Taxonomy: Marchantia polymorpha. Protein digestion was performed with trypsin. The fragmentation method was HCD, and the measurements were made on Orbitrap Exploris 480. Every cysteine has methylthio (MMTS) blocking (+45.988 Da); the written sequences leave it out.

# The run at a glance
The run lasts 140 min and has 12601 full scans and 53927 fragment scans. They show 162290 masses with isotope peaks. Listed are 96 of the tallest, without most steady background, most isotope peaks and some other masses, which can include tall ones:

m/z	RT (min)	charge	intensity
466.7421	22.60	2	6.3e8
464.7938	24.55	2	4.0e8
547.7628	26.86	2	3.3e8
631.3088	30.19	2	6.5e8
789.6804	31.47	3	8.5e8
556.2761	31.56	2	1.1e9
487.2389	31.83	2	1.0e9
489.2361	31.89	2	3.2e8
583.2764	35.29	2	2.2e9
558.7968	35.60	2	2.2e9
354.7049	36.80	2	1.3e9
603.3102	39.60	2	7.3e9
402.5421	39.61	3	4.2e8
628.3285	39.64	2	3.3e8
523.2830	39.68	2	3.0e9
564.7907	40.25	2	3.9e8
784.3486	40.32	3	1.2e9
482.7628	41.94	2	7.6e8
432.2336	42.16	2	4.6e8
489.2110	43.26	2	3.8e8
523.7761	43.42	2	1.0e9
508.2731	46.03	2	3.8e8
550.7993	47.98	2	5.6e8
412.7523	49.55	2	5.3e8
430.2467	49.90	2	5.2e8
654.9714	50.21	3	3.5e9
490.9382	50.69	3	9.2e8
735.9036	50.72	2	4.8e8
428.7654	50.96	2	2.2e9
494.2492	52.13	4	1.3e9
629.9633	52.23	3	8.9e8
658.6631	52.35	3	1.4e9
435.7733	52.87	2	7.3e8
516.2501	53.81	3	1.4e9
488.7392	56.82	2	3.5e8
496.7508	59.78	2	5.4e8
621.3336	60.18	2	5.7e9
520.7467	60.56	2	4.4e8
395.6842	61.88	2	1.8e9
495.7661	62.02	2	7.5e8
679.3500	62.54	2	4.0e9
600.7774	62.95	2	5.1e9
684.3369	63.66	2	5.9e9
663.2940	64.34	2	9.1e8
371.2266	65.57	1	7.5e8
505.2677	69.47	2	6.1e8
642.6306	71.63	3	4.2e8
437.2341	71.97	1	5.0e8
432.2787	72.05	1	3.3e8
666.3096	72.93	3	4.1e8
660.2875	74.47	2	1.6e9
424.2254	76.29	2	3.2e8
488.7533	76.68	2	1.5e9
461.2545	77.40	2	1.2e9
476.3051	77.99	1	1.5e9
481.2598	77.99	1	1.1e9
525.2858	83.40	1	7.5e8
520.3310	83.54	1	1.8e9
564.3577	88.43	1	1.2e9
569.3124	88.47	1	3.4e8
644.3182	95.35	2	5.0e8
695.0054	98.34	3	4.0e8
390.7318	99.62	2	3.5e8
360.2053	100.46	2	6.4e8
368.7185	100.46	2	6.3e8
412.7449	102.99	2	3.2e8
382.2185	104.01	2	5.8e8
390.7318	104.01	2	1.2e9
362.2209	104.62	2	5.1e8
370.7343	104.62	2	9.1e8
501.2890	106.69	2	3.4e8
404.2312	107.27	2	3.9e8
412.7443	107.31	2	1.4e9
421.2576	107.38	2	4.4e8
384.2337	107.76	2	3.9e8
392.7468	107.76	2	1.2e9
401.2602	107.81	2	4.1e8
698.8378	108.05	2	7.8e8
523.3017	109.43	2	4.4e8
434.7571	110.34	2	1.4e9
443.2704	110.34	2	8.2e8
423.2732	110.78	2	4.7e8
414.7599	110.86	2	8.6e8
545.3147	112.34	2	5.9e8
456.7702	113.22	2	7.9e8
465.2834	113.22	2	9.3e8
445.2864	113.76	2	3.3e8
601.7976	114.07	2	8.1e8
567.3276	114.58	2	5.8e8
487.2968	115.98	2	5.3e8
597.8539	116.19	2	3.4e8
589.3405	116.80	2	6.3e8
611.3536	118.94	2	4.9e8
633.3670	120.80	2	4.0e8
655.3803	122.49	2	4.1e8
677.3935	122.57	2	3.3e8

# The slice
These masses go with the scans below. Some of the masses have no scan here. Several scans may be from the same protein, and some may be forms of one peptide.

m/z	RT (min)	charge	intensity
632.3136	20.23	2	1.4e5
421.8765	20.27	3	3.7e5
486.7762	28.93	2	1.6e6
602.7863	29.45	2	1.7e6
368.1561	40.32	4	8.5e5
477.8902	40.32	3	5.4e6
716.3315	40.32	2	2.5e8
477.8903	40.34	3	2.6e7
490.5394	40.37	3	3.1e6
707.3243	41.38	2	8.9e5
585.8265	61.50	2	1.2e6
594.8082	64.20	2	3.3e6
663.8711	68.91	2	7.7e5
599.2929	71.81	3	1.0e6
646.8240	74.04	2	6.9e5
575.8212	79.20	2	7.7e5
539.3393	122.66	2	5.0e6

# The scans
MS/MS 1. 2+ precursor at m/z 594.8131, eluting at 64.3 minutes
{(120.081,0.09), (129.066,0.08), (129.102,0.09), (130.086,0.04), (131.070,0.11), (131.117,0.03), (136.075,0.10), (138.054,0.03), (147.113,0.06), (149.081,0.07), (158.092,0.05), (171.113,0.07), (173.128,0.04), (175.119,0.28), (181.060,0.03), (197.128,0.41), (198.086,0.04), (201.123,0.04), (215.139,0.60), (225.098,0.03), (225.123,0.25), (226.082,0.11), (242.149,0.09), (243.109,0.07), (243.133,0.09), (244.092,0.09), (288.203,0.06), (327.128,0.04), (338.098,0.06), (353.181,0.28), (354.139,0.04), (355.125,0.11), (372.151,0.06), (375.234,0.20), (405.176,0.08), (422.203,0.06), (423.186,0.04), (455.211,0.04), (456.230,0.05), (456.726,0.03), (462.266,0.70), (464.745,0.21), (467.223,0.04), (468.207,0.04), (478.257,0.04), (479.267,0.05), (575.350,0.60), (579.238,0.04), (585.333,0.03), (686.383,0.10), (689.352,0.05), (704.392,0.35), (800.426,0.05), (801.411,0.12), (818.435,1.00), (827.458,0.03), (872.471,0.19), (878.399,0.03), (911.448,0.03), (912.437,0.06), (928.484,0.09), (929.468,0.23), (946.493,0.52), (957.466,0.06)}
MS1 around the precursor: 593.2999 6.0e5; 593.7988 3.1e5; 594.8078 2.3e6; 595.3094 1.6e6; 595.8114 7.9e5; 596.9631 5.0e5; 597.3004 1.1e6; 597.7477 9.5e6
What each peak is: 175.119: y1 +R; 288.203: y2 +I; 375.234: y3 +S; 462.266: y4 +S; 575.350: y5 +L; 704.392: y6 +E; 818.435: y7 +N; 946.493: y8 +Q; 243.133: b2 +EL; 158.092: y1-17; 686.383: y6-18; 800.426: y7-18; 801.411: y7-17; 928.484: y8-18; 929.468: y8-17; 464.745: y8-18^2+; 225.123: b2-18; 353.181: b3-18; 467.223: b4-18; 468.207: b4-17; 215.139: a2; 173.128: internal LS-28; 201.123: internal LS; 226.082: internal NE-18; 242.149: internal LQ; 243.109: internal QN; 244.092: internal NE; 354.139: internal QNE-18; 372.151: internal QNE
Likeliest peptide: ELQNELSSIR (prob. 99%)

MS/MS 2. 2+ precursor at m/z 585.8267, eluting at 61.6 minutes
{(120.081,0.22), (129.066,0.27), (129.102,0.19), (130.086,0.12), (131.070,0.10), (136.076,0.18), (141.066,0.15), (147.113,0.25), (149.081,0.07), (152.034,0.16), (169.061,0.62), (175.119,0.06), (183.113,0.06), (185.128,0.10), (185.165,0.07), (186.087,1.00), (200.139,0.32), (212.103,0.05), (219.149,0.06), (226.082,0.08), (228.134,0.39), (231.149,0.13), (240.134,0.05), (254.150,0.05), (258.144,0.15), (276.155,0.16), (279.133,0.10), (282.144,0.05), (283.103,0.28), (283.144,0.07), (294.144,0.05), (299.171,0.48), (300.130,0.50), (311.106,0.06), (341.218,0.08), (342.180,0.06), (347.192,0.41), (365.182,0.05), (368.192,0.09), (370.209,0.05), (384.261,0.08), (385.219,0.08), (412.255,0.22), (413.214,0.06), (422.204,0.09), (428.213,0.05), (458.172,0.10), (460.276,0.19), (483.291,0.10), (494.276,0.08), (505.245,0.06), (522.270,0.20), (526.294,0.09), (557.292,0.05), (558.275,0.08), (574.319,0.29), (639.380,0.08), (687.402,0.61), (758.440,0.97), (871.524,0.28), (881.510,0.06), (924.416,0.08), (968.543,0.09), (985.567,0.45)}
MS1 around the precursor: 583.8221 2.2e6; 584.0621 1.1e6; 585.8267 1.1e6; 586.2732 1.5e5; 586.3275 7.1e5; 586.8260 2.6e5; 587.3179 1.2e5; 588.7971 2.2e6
What each peak is: 147.113: y1 +K; 276.155: y2 +E; 347.192: y3 +A; 460.276: y4 +I; 574.319: y5 +N; 687.402: y6 +L; 758.440: y7 +A; 871.524: y8 +L; 985.567: y9 +N; 186.087: b2 +GQ; 300.130: b3 +N; 413.214: b4 +L; 129.102: y1-18; 130.086: y1-17; 258.144: y2-18; 557.292: y5-17; 968.543: y9-17; 169.061: b2-17; 283.103: b3-17; 385.219: a4; 185.128: internal LA; 200.139: internal NL-28; 228.134: internal NL; 299.171: internal NLA; 341.218: internal LNI; 412.255: internal NLAL; 428.213: internal NIAE
Likeliest peptide: GQNLALNIAEK (prob. 99%)

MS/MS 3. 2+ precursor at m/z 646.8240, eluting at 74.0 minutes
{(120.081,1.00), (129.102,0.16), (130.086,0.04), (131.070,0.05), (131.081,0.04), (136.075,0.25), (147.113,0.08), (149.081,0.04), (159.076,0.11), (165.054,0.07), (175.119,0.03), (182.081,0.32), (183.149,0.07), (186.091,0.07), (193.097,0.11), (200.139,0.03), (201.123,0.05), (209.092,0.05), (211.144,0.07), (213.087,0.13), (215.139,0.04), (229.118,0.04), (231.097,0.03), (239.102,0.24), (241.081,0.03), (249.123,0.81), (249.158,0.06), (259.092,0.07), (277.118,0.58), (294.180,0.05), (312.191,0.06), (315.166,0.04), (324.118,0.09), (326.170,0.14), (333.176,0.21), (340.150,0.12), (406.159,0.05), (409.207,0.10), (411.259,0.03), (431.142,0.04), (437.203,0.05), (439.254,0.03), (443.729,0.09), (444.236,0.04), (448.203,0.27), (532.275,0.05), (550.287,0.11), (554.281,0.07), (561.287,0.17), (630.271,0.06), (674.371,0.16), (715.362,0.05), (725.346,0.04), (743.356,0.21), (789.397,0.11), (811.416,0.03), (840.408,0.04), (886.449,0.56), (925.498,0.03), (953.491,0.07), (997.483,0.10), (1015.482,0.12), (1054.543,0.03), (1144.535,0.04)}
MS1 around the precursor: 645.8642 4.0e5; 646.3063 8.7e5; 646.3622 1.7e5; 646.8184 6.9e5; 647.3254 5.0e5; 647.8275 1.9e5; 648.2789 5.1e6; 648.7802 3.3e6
What each peak is: 182.081: y1 +Y; 239.102: y2 +G; 340.150: y3 +T; 550.287: y5 +PL; 200.139: b2 +AK; 315.166: b3 +D; 630.271: b6 +EGE; 743.356: b7 +L; 840.408: b8 +P; 953.491: b9 +L; 1054.543: b10 +T; 532.275: y5-18; 725.346: b7-18; 715.362: a7; 925.498: a9; 136.075: imm Y
Likeliest peptide: AKDEGELPLTGY (prob. 99%)

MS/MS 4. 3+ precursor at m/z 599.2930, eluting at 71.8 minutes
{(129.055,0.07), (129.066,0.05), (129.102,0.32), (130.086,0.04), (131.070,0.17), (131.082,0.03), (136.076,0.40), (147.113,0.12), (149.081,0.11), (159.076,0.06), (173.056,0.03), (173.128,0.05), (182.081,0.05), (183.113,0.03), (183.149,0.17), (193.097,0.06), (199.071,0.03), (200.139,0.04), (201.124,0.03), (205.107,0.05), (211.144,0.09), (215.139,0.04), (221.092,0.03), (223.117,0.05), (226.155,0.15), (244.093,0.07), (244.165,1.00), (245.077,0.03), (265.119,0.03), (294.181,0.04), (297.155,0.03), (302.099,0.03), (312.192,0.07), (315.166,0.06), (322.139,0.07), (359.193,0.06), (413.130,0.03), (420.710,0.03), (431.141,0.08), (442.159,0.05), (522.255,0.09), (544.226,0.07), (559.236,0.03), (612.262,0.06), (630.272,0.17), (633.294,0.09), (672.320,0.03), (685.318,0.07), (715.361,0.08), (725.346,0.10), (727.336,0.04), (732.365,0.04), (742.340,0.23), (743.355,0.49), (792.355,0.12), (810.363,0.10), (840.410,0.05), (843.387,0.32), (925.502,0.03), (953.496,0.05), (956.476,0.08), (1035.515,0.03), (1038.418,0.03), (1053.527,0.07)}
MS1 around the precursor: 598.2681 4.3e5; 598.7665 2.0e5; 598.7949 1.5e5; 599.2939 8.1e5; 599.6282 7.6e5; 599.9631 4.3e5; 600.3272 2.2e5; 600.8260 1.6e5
Against scan 3, this peptide measures about 503.22 Da heavier. Recurring here: that scan's b2, b3, b6, b7, b8 and b9. Shifted by that mass: that scan's y1 to 685.318 (y5 here), y2 to 742.340 (y6 here), y3 to 843.387 (y7 here), y5 to 1053.527 (y9 here).
What each peak is: 147.113: y1 +K; 244.165: y2 +P; 359.193: y3 +D; 522.255: y4 +Y; 685.318: y5 +Y; 742.340: y6 +G; 843.387: y7 +T; 956.476: y8 +L; 1053.527: y9 +P; 200.139: b2 +AK; 315.166: b3 +D; 630.272: b6 +EGE; 743.355: b7 +L; 840.410: b8 +P; 420.710: b8^2+; 953.496: b9 +L; 129.102: y1-18; 130.086: y1-17; 226.155: y2-18; 1035.515: y9-18; 183.113: b2-17; 297.155: b3-18; 149.081: b3-18^2+; 612.262: b6-18; 725.346: b7-18; 715.361: a7; 925.502: a9; 131.082: internal TG-28; 159.076: internal TG; 183.149: internal LP-28; 193.097: internal GY-28; 211.144: internal LP; 215.139: internal LT; 221.092: internal GY; 245.077: internal DE; 294.181: internal PLT-18; 302.099: internal DEG; 312.192: internal PLT; 322.139: internal TGY; 431.141: internal DEGE; 442.159: internal YYD; 136.076: imm Y
Likeliest peptide: AKDEGELPLTGYYDPK (prob. 99%)

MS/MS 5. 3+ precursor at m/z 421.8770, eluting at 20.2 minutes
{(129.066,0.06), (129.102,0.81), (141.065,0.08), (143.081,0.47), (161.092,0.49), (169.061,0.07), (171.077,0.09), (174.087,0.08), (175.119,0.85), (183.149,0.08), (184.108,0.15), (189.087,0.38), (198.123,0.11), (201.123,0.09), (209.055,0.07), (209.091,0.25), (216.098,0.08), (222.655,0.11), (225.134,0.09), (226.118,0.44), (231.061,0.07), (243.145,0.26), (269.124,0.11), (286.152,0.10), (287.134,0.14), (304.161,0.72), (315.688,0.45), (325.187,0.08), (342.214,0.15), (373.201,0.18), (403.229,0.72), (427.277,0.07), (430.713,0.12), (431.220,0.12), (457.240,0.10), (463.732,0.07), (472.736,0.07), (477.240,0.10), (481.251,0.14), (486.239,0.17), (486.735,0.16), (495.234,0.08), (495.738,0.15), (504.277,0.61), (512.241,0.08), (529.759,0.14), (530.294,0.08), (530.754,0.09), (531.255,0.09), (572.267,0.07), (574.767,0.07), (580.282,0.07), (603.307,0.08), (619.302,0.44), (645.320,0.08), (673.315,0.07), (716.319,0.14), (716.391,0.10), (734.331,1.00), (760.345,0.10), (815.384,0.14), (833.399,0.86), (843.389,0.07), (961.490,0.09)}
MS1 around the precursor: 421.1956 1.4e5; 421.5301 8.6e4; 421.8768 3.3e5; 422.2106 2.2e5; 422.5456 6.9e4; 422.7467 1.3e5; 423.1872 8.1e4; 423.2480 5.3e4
What each peak is: 175.119: y1 +R; 304.161: y2 +E; 403.229: y3 +V; 504.277: y4 +T; 619.302: y5 +D; 734.331: y6 +D; 833.399: y7 +V; 961.490: y8 +K; 481.251: y8^2+; 189.087: b2 +ST; 431.220: b4 +NK; 530.294: b5 +V; 645.320: b6 +D; 760.345: b7 +D; 286.152: y2-18; 287.134: y2-17; 716.319: y6-18; 815.384: y7-18; 472.736: y8-17^2+; 529.759: y9-17^2+; 580.282: y10-17^2+; 171.077: b2-18; 843.389: b8-18; 161.092: a2; 201.123: internal TV; 216.098: internal TN; 231.061: internal DD; 243.145: internal NK; 342.214: internal NKV; 457.240: internal NKVD
Likeliest peptide: STNKVDDTVER (prob. 99%)

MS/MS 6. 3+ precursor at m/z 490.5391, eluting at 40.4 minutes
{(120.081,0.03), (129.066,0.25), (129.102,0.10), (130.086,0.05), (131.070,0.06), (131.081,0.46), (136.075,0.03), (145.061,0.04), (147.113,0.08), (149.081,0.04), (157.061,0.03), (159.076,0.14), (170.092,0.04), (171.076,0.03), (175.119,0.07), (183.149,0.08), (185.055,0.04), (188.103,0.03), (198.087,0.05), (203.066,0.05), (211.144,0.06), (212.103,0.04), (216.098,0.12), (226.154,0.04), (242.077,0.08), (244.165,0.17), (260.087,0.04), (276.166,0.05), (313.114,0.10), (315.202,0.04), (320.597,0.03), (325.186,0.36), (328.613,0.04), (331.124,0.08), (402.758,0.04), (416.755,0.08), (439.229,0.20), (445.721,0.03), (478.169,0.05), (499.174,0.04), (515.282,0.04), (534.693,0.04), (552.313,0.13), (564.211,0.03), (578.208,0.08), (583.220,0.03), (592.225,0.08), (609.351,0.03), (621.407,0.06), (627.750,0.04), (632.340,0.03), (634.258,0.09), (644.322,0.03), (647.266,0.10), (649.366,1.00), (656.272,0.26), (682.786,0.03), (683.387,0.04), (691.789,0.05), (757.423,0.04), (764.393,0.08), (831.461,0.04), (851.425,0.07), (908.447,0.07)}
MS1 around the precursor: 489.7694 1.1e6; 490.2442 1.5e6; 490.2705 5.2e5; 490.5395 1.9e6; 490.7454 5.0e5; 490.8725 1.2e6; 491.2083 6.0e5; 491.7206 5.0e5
What each peak is: 147.113: y1 +K; 244.165: y2 +P; 315.202: y3 +A; 515.282: y5 +AE; 644.322: y6 +E; 656.272: y13^2+; 691.789: y14^2+ +A; 159.076: b2 +SA; 216.098: b3 +G; 129.102: y1-18; 130.086: y1-17; 226.154: y2-18; 647.266: y13-18^2+; 682.786: y14-18^2+; 198.087: b3-18; 131.081: a2; 188.103: a3
Likeliest peptide: SAGAEETAAEAEAPK, carrying a calcium ion in place of two protons (+37.947 Da) at an undetermined site (prob. 90%)

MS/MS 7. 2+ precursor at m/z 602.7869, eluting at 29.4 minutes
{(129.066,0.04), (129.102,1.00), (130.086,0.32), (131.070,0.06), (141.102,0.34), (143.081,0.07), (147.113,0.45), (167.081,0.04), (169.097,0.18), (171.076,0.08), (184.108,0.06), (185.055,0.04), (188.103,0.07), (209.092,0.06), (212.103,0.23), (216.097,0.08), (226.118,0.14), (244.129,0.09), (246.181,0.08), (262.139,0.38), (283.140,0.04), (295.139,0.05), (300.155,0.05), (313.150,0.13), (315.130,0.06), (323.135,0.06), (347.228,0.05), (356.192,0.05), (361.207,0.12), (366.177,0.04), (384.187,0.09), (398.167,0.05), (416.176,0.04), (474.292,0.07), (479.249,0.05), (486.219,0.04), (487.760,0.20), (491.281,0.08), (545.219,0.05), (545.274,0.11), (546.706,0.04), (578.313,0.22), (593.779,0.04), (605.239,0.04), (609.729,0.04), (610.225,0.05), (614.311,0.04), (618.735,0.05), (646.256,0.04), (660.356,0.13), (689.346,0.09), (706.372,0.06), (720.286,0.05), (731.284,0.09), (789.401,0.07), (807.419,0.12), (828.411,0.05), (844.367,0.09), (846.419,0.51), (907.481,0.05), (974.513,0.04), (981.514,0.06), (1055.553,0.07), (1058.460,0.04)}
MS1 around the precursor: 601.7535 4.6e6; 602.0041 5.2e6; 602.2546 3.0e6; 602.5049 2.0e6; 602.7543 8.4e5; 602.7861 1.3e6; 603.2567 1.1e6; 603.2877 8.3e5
What each peak is: 147.113: y1 +K; 262.139: y2 +D; 361.207: y3 +V; 474.292: y4 +L; 660.356: y6 +GE; 789.401: y7 +E; 846.419: y8 +G; 974.513: y9 +K; 487.760: y9^2+; 545.274: y10^2+ +D; 416.176: b4; 545.219: b5 +E; 731.284: b7 +GE; 844.367: b8 +L; 1058.460: b10 +VD; 129.102: y1-18; 130.086: y1-17; 244.129: y2-18; 828.411: y8-18; 479.249: y9-17^2+; 398.167: b4-18; 593.779: parent-18^2+; 300.155: internal GEL
Likeliest peptide: DDKGEGELVDK (prob. 99%)

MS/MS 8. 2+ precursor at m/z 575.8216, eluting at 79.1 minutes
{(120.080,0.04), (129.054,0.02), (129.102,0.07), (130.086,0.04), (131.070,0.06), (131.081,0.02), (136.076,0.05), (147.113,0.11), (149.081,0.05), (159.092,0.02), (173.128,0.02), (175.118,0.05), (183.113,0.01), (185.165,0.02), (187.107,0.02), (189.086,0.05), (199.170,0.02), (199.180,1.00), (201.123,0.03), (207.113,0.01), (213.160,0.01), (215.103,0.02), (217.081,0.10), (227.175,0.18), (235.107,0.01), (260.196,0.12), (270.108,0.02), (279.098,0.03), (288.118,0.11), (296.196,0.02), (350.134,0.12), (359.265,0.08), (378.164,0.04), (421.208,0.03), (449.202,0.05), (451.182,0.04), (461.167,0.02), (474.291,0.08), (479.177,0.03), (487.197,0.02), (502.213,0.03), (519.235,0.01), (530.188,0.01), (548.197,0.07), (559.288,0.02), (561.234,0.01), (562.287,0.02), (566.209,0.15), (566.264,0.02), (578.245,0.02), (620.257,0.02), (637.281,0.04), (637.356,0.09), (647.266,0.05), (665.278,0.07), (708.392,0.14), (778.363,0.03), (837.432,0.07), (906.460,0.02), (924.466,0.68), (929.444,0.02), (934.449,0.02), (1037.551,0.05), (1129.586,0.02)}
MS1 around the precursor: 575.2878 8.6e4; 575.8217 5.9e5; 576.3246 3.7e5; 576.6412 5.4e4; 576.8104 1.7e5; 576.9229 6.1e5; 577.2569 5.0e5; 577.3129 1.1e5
What each peak is: 147.113: y1 +K; 260.196: y2 +L; 359.265: y3 +V; 474.291: y4 +D; 637.356: y5 +Y; 708.392: y6 +A; 837.432: y7 +E; 924.466: y8 +S; 1037.551: y9 +I; 227.175: b2 +LI; 129.102: y1-18; 130.086: y1-17; 906.460: y8-18; 296.196: b3-18; 199.180: a2; 173.128: internal IS-28; 183.113: internal IS-18; 185.165: internal VL-28; 187.107: internal DV-28; 189.086: internal SE-28; 201.123: internal IS; 207.113: internal AY-28; 213.160: internal VL; 215.103: internal DV; 217.081: internal SE; 235.107: internal AY; 270.108: internal SEA-18; 279.098: internal YD; 288.118: internal SEA; 350.134: internal AYD; 378.164: internal YDV; 449.202: internal AYDV; 451.182: internal SEAY; 479.177: internal EAYD; 136.076: imm Y
Likeliest peptide: LISEAYDVLK (prob. 99%)

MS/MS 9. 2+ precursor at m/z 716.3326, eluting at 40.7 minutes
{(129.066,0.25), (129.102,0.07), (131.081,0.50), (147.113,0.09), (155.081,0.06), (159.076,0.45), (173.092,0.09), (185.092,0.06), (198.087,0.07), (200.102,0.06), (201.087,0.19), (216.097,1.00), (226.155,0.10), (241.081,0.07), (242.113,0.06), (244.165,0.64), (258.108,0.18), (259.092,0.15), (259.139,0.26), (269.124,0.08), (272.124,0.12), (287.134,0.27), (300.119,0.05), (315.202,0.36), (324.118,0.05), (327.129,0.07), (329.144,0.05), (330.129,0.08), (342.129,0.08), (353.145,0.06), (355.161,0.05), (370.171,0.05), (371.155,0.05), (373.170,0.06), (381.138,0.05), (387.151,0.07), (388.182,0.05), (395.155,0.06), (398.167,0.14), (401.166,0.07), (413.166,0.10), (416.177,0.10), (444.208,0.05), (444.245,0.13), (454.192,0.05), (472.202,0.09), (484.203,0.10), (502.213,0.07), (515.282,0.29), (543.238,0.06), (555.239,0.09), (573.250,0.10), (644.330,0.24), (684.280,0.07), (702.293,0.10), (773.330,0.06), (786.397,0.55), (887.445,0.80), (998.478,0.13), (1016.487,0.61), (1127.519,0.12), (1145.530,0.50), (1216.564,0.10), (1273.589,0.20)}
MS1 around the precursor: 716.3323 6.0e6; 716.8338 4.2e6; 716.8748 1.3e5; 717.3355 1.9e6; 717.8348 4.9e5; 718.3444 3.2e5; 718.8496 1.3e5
Against scan 6, the neutral mass is about 37.94 Da lighter. Shared peaks include scan 6's b2, b3, y1, y2, y3, y5 and y6.
What each peak is: 147.113: y1 +K; 244.165: y2 +P; 315.202: y3 +A; 444.245: y4 +E; 515.282: y5 +A; 644.330: y6 +E; 786.397: y8 +AA; 887.445: y9 +T; 1016.487: y10 +E; 1145.530: y11 +E; 1216.564: y12 +A; 1273.589: y13 +G; 159.076: b2 +SA; 216.097: b3 +G; 287.134: b4 +A; 416.177: b5 +E; 129.102: y1-18; 226.155: y2-18; 998.478: y10-18; 1127.519: y11-18; 198.087: b3-18; 269.124: b4-18; 398.167: b5-18; 131.081: a2; 259.139: a4; 388.182: a5; 129.066: internal AG; 155.081: internal TA-18; 173.092: internal TA; 200.102: internal AGA; 201.087: internal AE; 241.081: internal EE-18; 258.108: internal GAE; 259.092: internal EE; 272.124: internal AAE; 329.144: internal AGAE; 330.129: internal AEE; 373.170: internal ETAA; 387.151: internal GAEE; 401.166: internal AEAE
Likeliest peptide: SAGAEETAAEAEAPK (prob. 99%)

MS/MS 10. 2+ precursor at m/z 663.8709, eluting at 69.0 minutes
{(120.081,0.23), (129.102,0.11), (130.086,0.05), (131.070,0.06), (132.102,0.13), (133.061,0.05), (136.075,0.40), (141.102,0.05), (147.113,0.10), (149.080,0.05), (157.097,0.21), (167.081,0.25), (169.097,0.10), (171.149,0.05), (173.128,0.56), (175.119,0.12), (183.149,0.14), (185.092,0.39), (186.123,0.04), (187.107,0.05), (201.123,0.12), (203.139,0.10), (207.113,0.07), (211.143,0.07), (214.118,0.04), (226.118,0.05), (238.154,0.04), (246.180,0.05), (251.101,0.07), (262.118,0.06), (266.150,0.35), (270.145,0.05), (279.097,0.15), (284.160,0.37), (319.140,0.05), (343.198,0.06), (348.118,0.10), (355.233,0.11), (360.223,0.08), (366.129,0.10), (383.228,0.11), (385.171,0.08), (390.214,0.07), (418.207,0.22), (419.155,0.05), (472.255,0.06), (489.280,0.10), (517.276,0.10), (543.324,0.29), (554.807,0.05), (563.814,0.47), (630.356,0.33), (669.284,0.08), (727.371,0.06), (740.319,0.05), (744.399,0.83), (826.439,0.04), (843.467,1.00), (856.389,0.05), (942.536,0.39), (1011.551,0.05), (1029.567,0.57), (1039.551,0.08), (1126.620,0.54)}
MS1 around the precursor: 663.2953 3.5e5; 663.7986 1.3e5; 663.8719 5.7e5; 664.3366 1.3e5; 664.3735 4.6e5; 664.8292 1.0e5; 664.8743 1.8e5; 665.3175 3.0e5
What each peak is: 175.119: y1 +R; 543.324: y5; 630.356: y6 +S; 744.399: y7 +N; 843.467: y8 +V; 942.536: y9 +V; 1029.567: y10 +S; 1126.620: y11 +P; 563.814: y11^2+; 201.123: b2 +SL; 727.371: y7-17; 826.439: y8-17; 1011.551: y10-18; 554.807: y11-18^2+; 173.128: a2; 157.097: internal PS-28; 167.081: internal PS-18; 169.097: internal SV-18; 183.149: internal LP-28; 185.092: internal PS; 186.123: internal VN-28; 187.107: internal SV; 211.143: internal LP; 214.118: internal VN; 266.150: internal PSV-18; 284.160: internal PSV; 383.228: internal PSVV
Likeliest peptide: SLPSVVNSPTGLR (prob. 99%)

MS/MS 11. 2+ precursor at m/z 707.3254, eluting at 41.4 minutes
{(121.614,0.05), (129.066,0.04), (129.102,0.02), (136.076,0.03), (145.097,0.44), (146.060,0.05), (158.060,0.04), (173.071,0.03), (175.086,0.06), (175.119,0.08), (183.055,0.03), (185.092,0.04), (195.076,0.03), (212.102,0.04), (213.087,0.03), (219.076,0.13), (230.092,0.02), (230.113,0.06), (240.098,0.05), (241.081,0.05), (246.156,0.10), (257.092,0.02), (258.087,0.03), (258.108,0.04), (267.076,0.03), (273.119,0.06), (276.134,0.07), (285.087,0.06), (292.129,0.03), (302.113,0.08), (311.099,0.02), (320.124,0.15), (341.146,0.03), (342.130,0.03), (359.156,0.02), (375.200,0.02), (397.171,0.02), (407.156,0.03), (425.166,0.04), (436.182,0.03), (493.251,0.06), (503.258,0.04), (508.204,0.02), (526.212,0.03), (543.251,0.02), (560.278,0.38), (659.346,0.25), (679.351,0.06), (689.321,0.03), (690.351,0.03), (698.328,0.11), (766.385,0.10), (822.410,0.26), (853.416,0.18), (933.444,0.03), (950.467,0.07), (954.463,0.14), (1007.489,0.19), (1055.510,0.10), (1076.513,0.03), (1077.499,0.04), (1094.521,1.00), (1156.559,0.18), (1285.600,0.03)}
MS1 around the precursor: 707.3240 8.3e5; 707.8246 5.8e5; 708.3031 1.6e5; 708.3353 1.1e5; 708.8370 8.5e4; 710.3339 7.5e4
What each peak is: 175.119: y1 +R; 493.251: y4 +GNF; 679.351: y6 +SV; 766.385: y7 +S; 853.416: y8 +S; 954.463: y9 +T; 1055.510: y10 +T; 1156.559: y11 +T; 1285.600: y12 +E; 258.108: b2 +QE; 359.156: b3 +T; 240.098: b2-18; 241.081: b2-17; 341.146: b3-18; 342.130: b3-17; 230.113: a2; 698.328: parent-18^2+
Likeliest peptide: QETTTSSSVGNFR (prob. 90%)

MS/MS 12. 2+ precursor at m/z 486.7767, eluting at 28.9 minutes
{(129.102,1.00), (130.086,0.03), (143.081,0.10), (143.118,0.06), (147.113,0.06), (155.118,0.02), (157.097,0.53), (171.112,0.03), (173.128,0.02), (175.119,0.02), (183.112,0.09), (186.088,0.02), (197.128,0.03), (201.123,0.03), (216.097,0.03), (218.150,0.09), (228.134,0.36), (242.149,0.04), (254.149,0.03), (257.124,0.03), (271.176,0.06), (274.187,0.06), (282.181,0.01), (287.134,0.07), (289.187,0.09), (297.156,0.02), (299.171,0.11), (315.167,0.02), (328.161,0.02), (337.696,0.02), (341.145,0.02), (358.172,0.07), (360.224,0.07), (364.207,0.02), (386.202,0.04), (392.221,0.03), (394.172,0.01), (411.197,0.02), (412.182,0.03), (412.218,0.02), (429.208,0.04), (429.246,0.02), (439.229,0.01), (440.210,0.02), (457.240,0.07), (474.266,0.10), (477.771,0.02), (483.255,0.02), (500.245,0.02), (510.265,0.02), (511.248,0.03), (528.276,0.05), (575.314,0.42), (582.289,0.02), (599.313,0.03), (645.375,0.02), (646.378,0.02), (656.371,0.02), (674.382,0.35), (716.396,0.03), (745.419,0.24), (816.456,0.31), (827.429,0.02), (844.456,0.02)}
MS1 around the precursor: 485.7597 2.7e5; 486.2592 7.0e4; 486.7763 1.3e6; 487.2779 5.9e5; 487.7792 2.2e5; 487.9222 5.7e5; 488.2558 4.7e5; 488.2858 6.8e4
What each peak is: 175.119: y1 +R; 274.187: y2 +V; 716.396: y6; 844.456: y7 +Q; 827.429: y7-17; 477.771: parent-18^2+
Likeliest peptide: KQLVDDVR (prob. 70%)

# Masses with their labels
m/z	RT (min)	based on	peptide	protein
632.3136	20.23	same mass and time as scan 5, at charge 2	STNKVDDTVER	6-phosphogluconate dehydrogenase, decarboxylating (A0AAF6BSN3)
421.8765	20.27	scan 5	STNKVDDTVER	6-phosphogluconate dehydrogenase, decarboxylating (A0AAF6BSN3)
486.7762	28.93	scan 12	KQLVDDVR (uncertain)	6-phosphogluconate dehydrogenase, decarboxylating (A0AAF6BSN3), if the peptide is right
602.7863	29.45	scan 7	DDKGEGELVDK	6-phosphogluconate dehydrogenase, decarboxylating (A0AAF6BSN3)
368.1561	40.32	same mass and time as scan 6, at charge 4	SAGAEETAAEAEAPK with a calcium ion in place of two protons (+37.947 Da); the site is not settled	Uncharacterized protein (A0A176W938)
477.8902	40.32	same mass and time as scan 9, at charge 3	SAGAEETAAEAEAPK	Uncharacterized protein (A0A176W938)
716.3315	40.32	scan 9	SAGAEETAAEAEAPK	Uncharacterized protein (A0A176W938)
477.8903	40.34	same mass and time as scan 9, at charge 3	SAGAEETAAEAEAPK	Uncharacterized protein (A0A176W938)
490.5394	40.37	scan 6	SAGAEETAAEAEAPK with a calcium ion in place of two protons (+37.947 Da); the site is not settled	Uncharacterized protein (A0A176W938)
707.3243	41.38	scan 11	QETTTSSSVGNFR	RING-type E3 ubiquitin transferase (A0A176WA75)
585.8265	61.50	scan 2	GQNLALNIAEK	6-phosphogluconate dehydrogenase, decarboxylating (A0AAF6BSN3)
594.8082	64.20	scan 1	ELQNELSSIR	RING-type E3 ubiquitin transferase (A0A176WA75)
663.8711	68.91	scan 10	SLPSVVNSPTGLR	RING-type E3 ubiquitin transferase (A0A176WA75)
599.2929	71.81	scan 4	AKDEGELPLTGYYDPK	6-phosphogluconate dehydrogenase, decarboxylating (A0AAF6BSN3)
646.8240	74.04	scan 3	AKDEGELPLTGY	6-phosphogluconate dehydrogenase, decarboxylating (A0AAF6BSN3)
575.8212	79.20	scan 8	LISEAYDVLK	6-phosphogluconate dehydrogenase, decarboxylating (A0AAF6BSN3)
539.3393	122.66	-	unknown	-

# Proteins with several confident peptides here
- Scans 1, 10 and 11: 3 peptides of RING-type E3 ubiquitin transferase (AXG93_773s1640, A0A176WA75). These scans cover residues 545-557 and 579-601 of its 608 residues.
- Scans 2, 3, 4, 5, 7 and 8: 6 peptides of 6-phosphogluconate dehydrogenase, decarboxylating (Mp_6g16320, A0AAF6BSN3). These scans cover residues 18-28, 38-64, 201-210 and 248-258 of its 492 residues. Scan 12 may belong here too.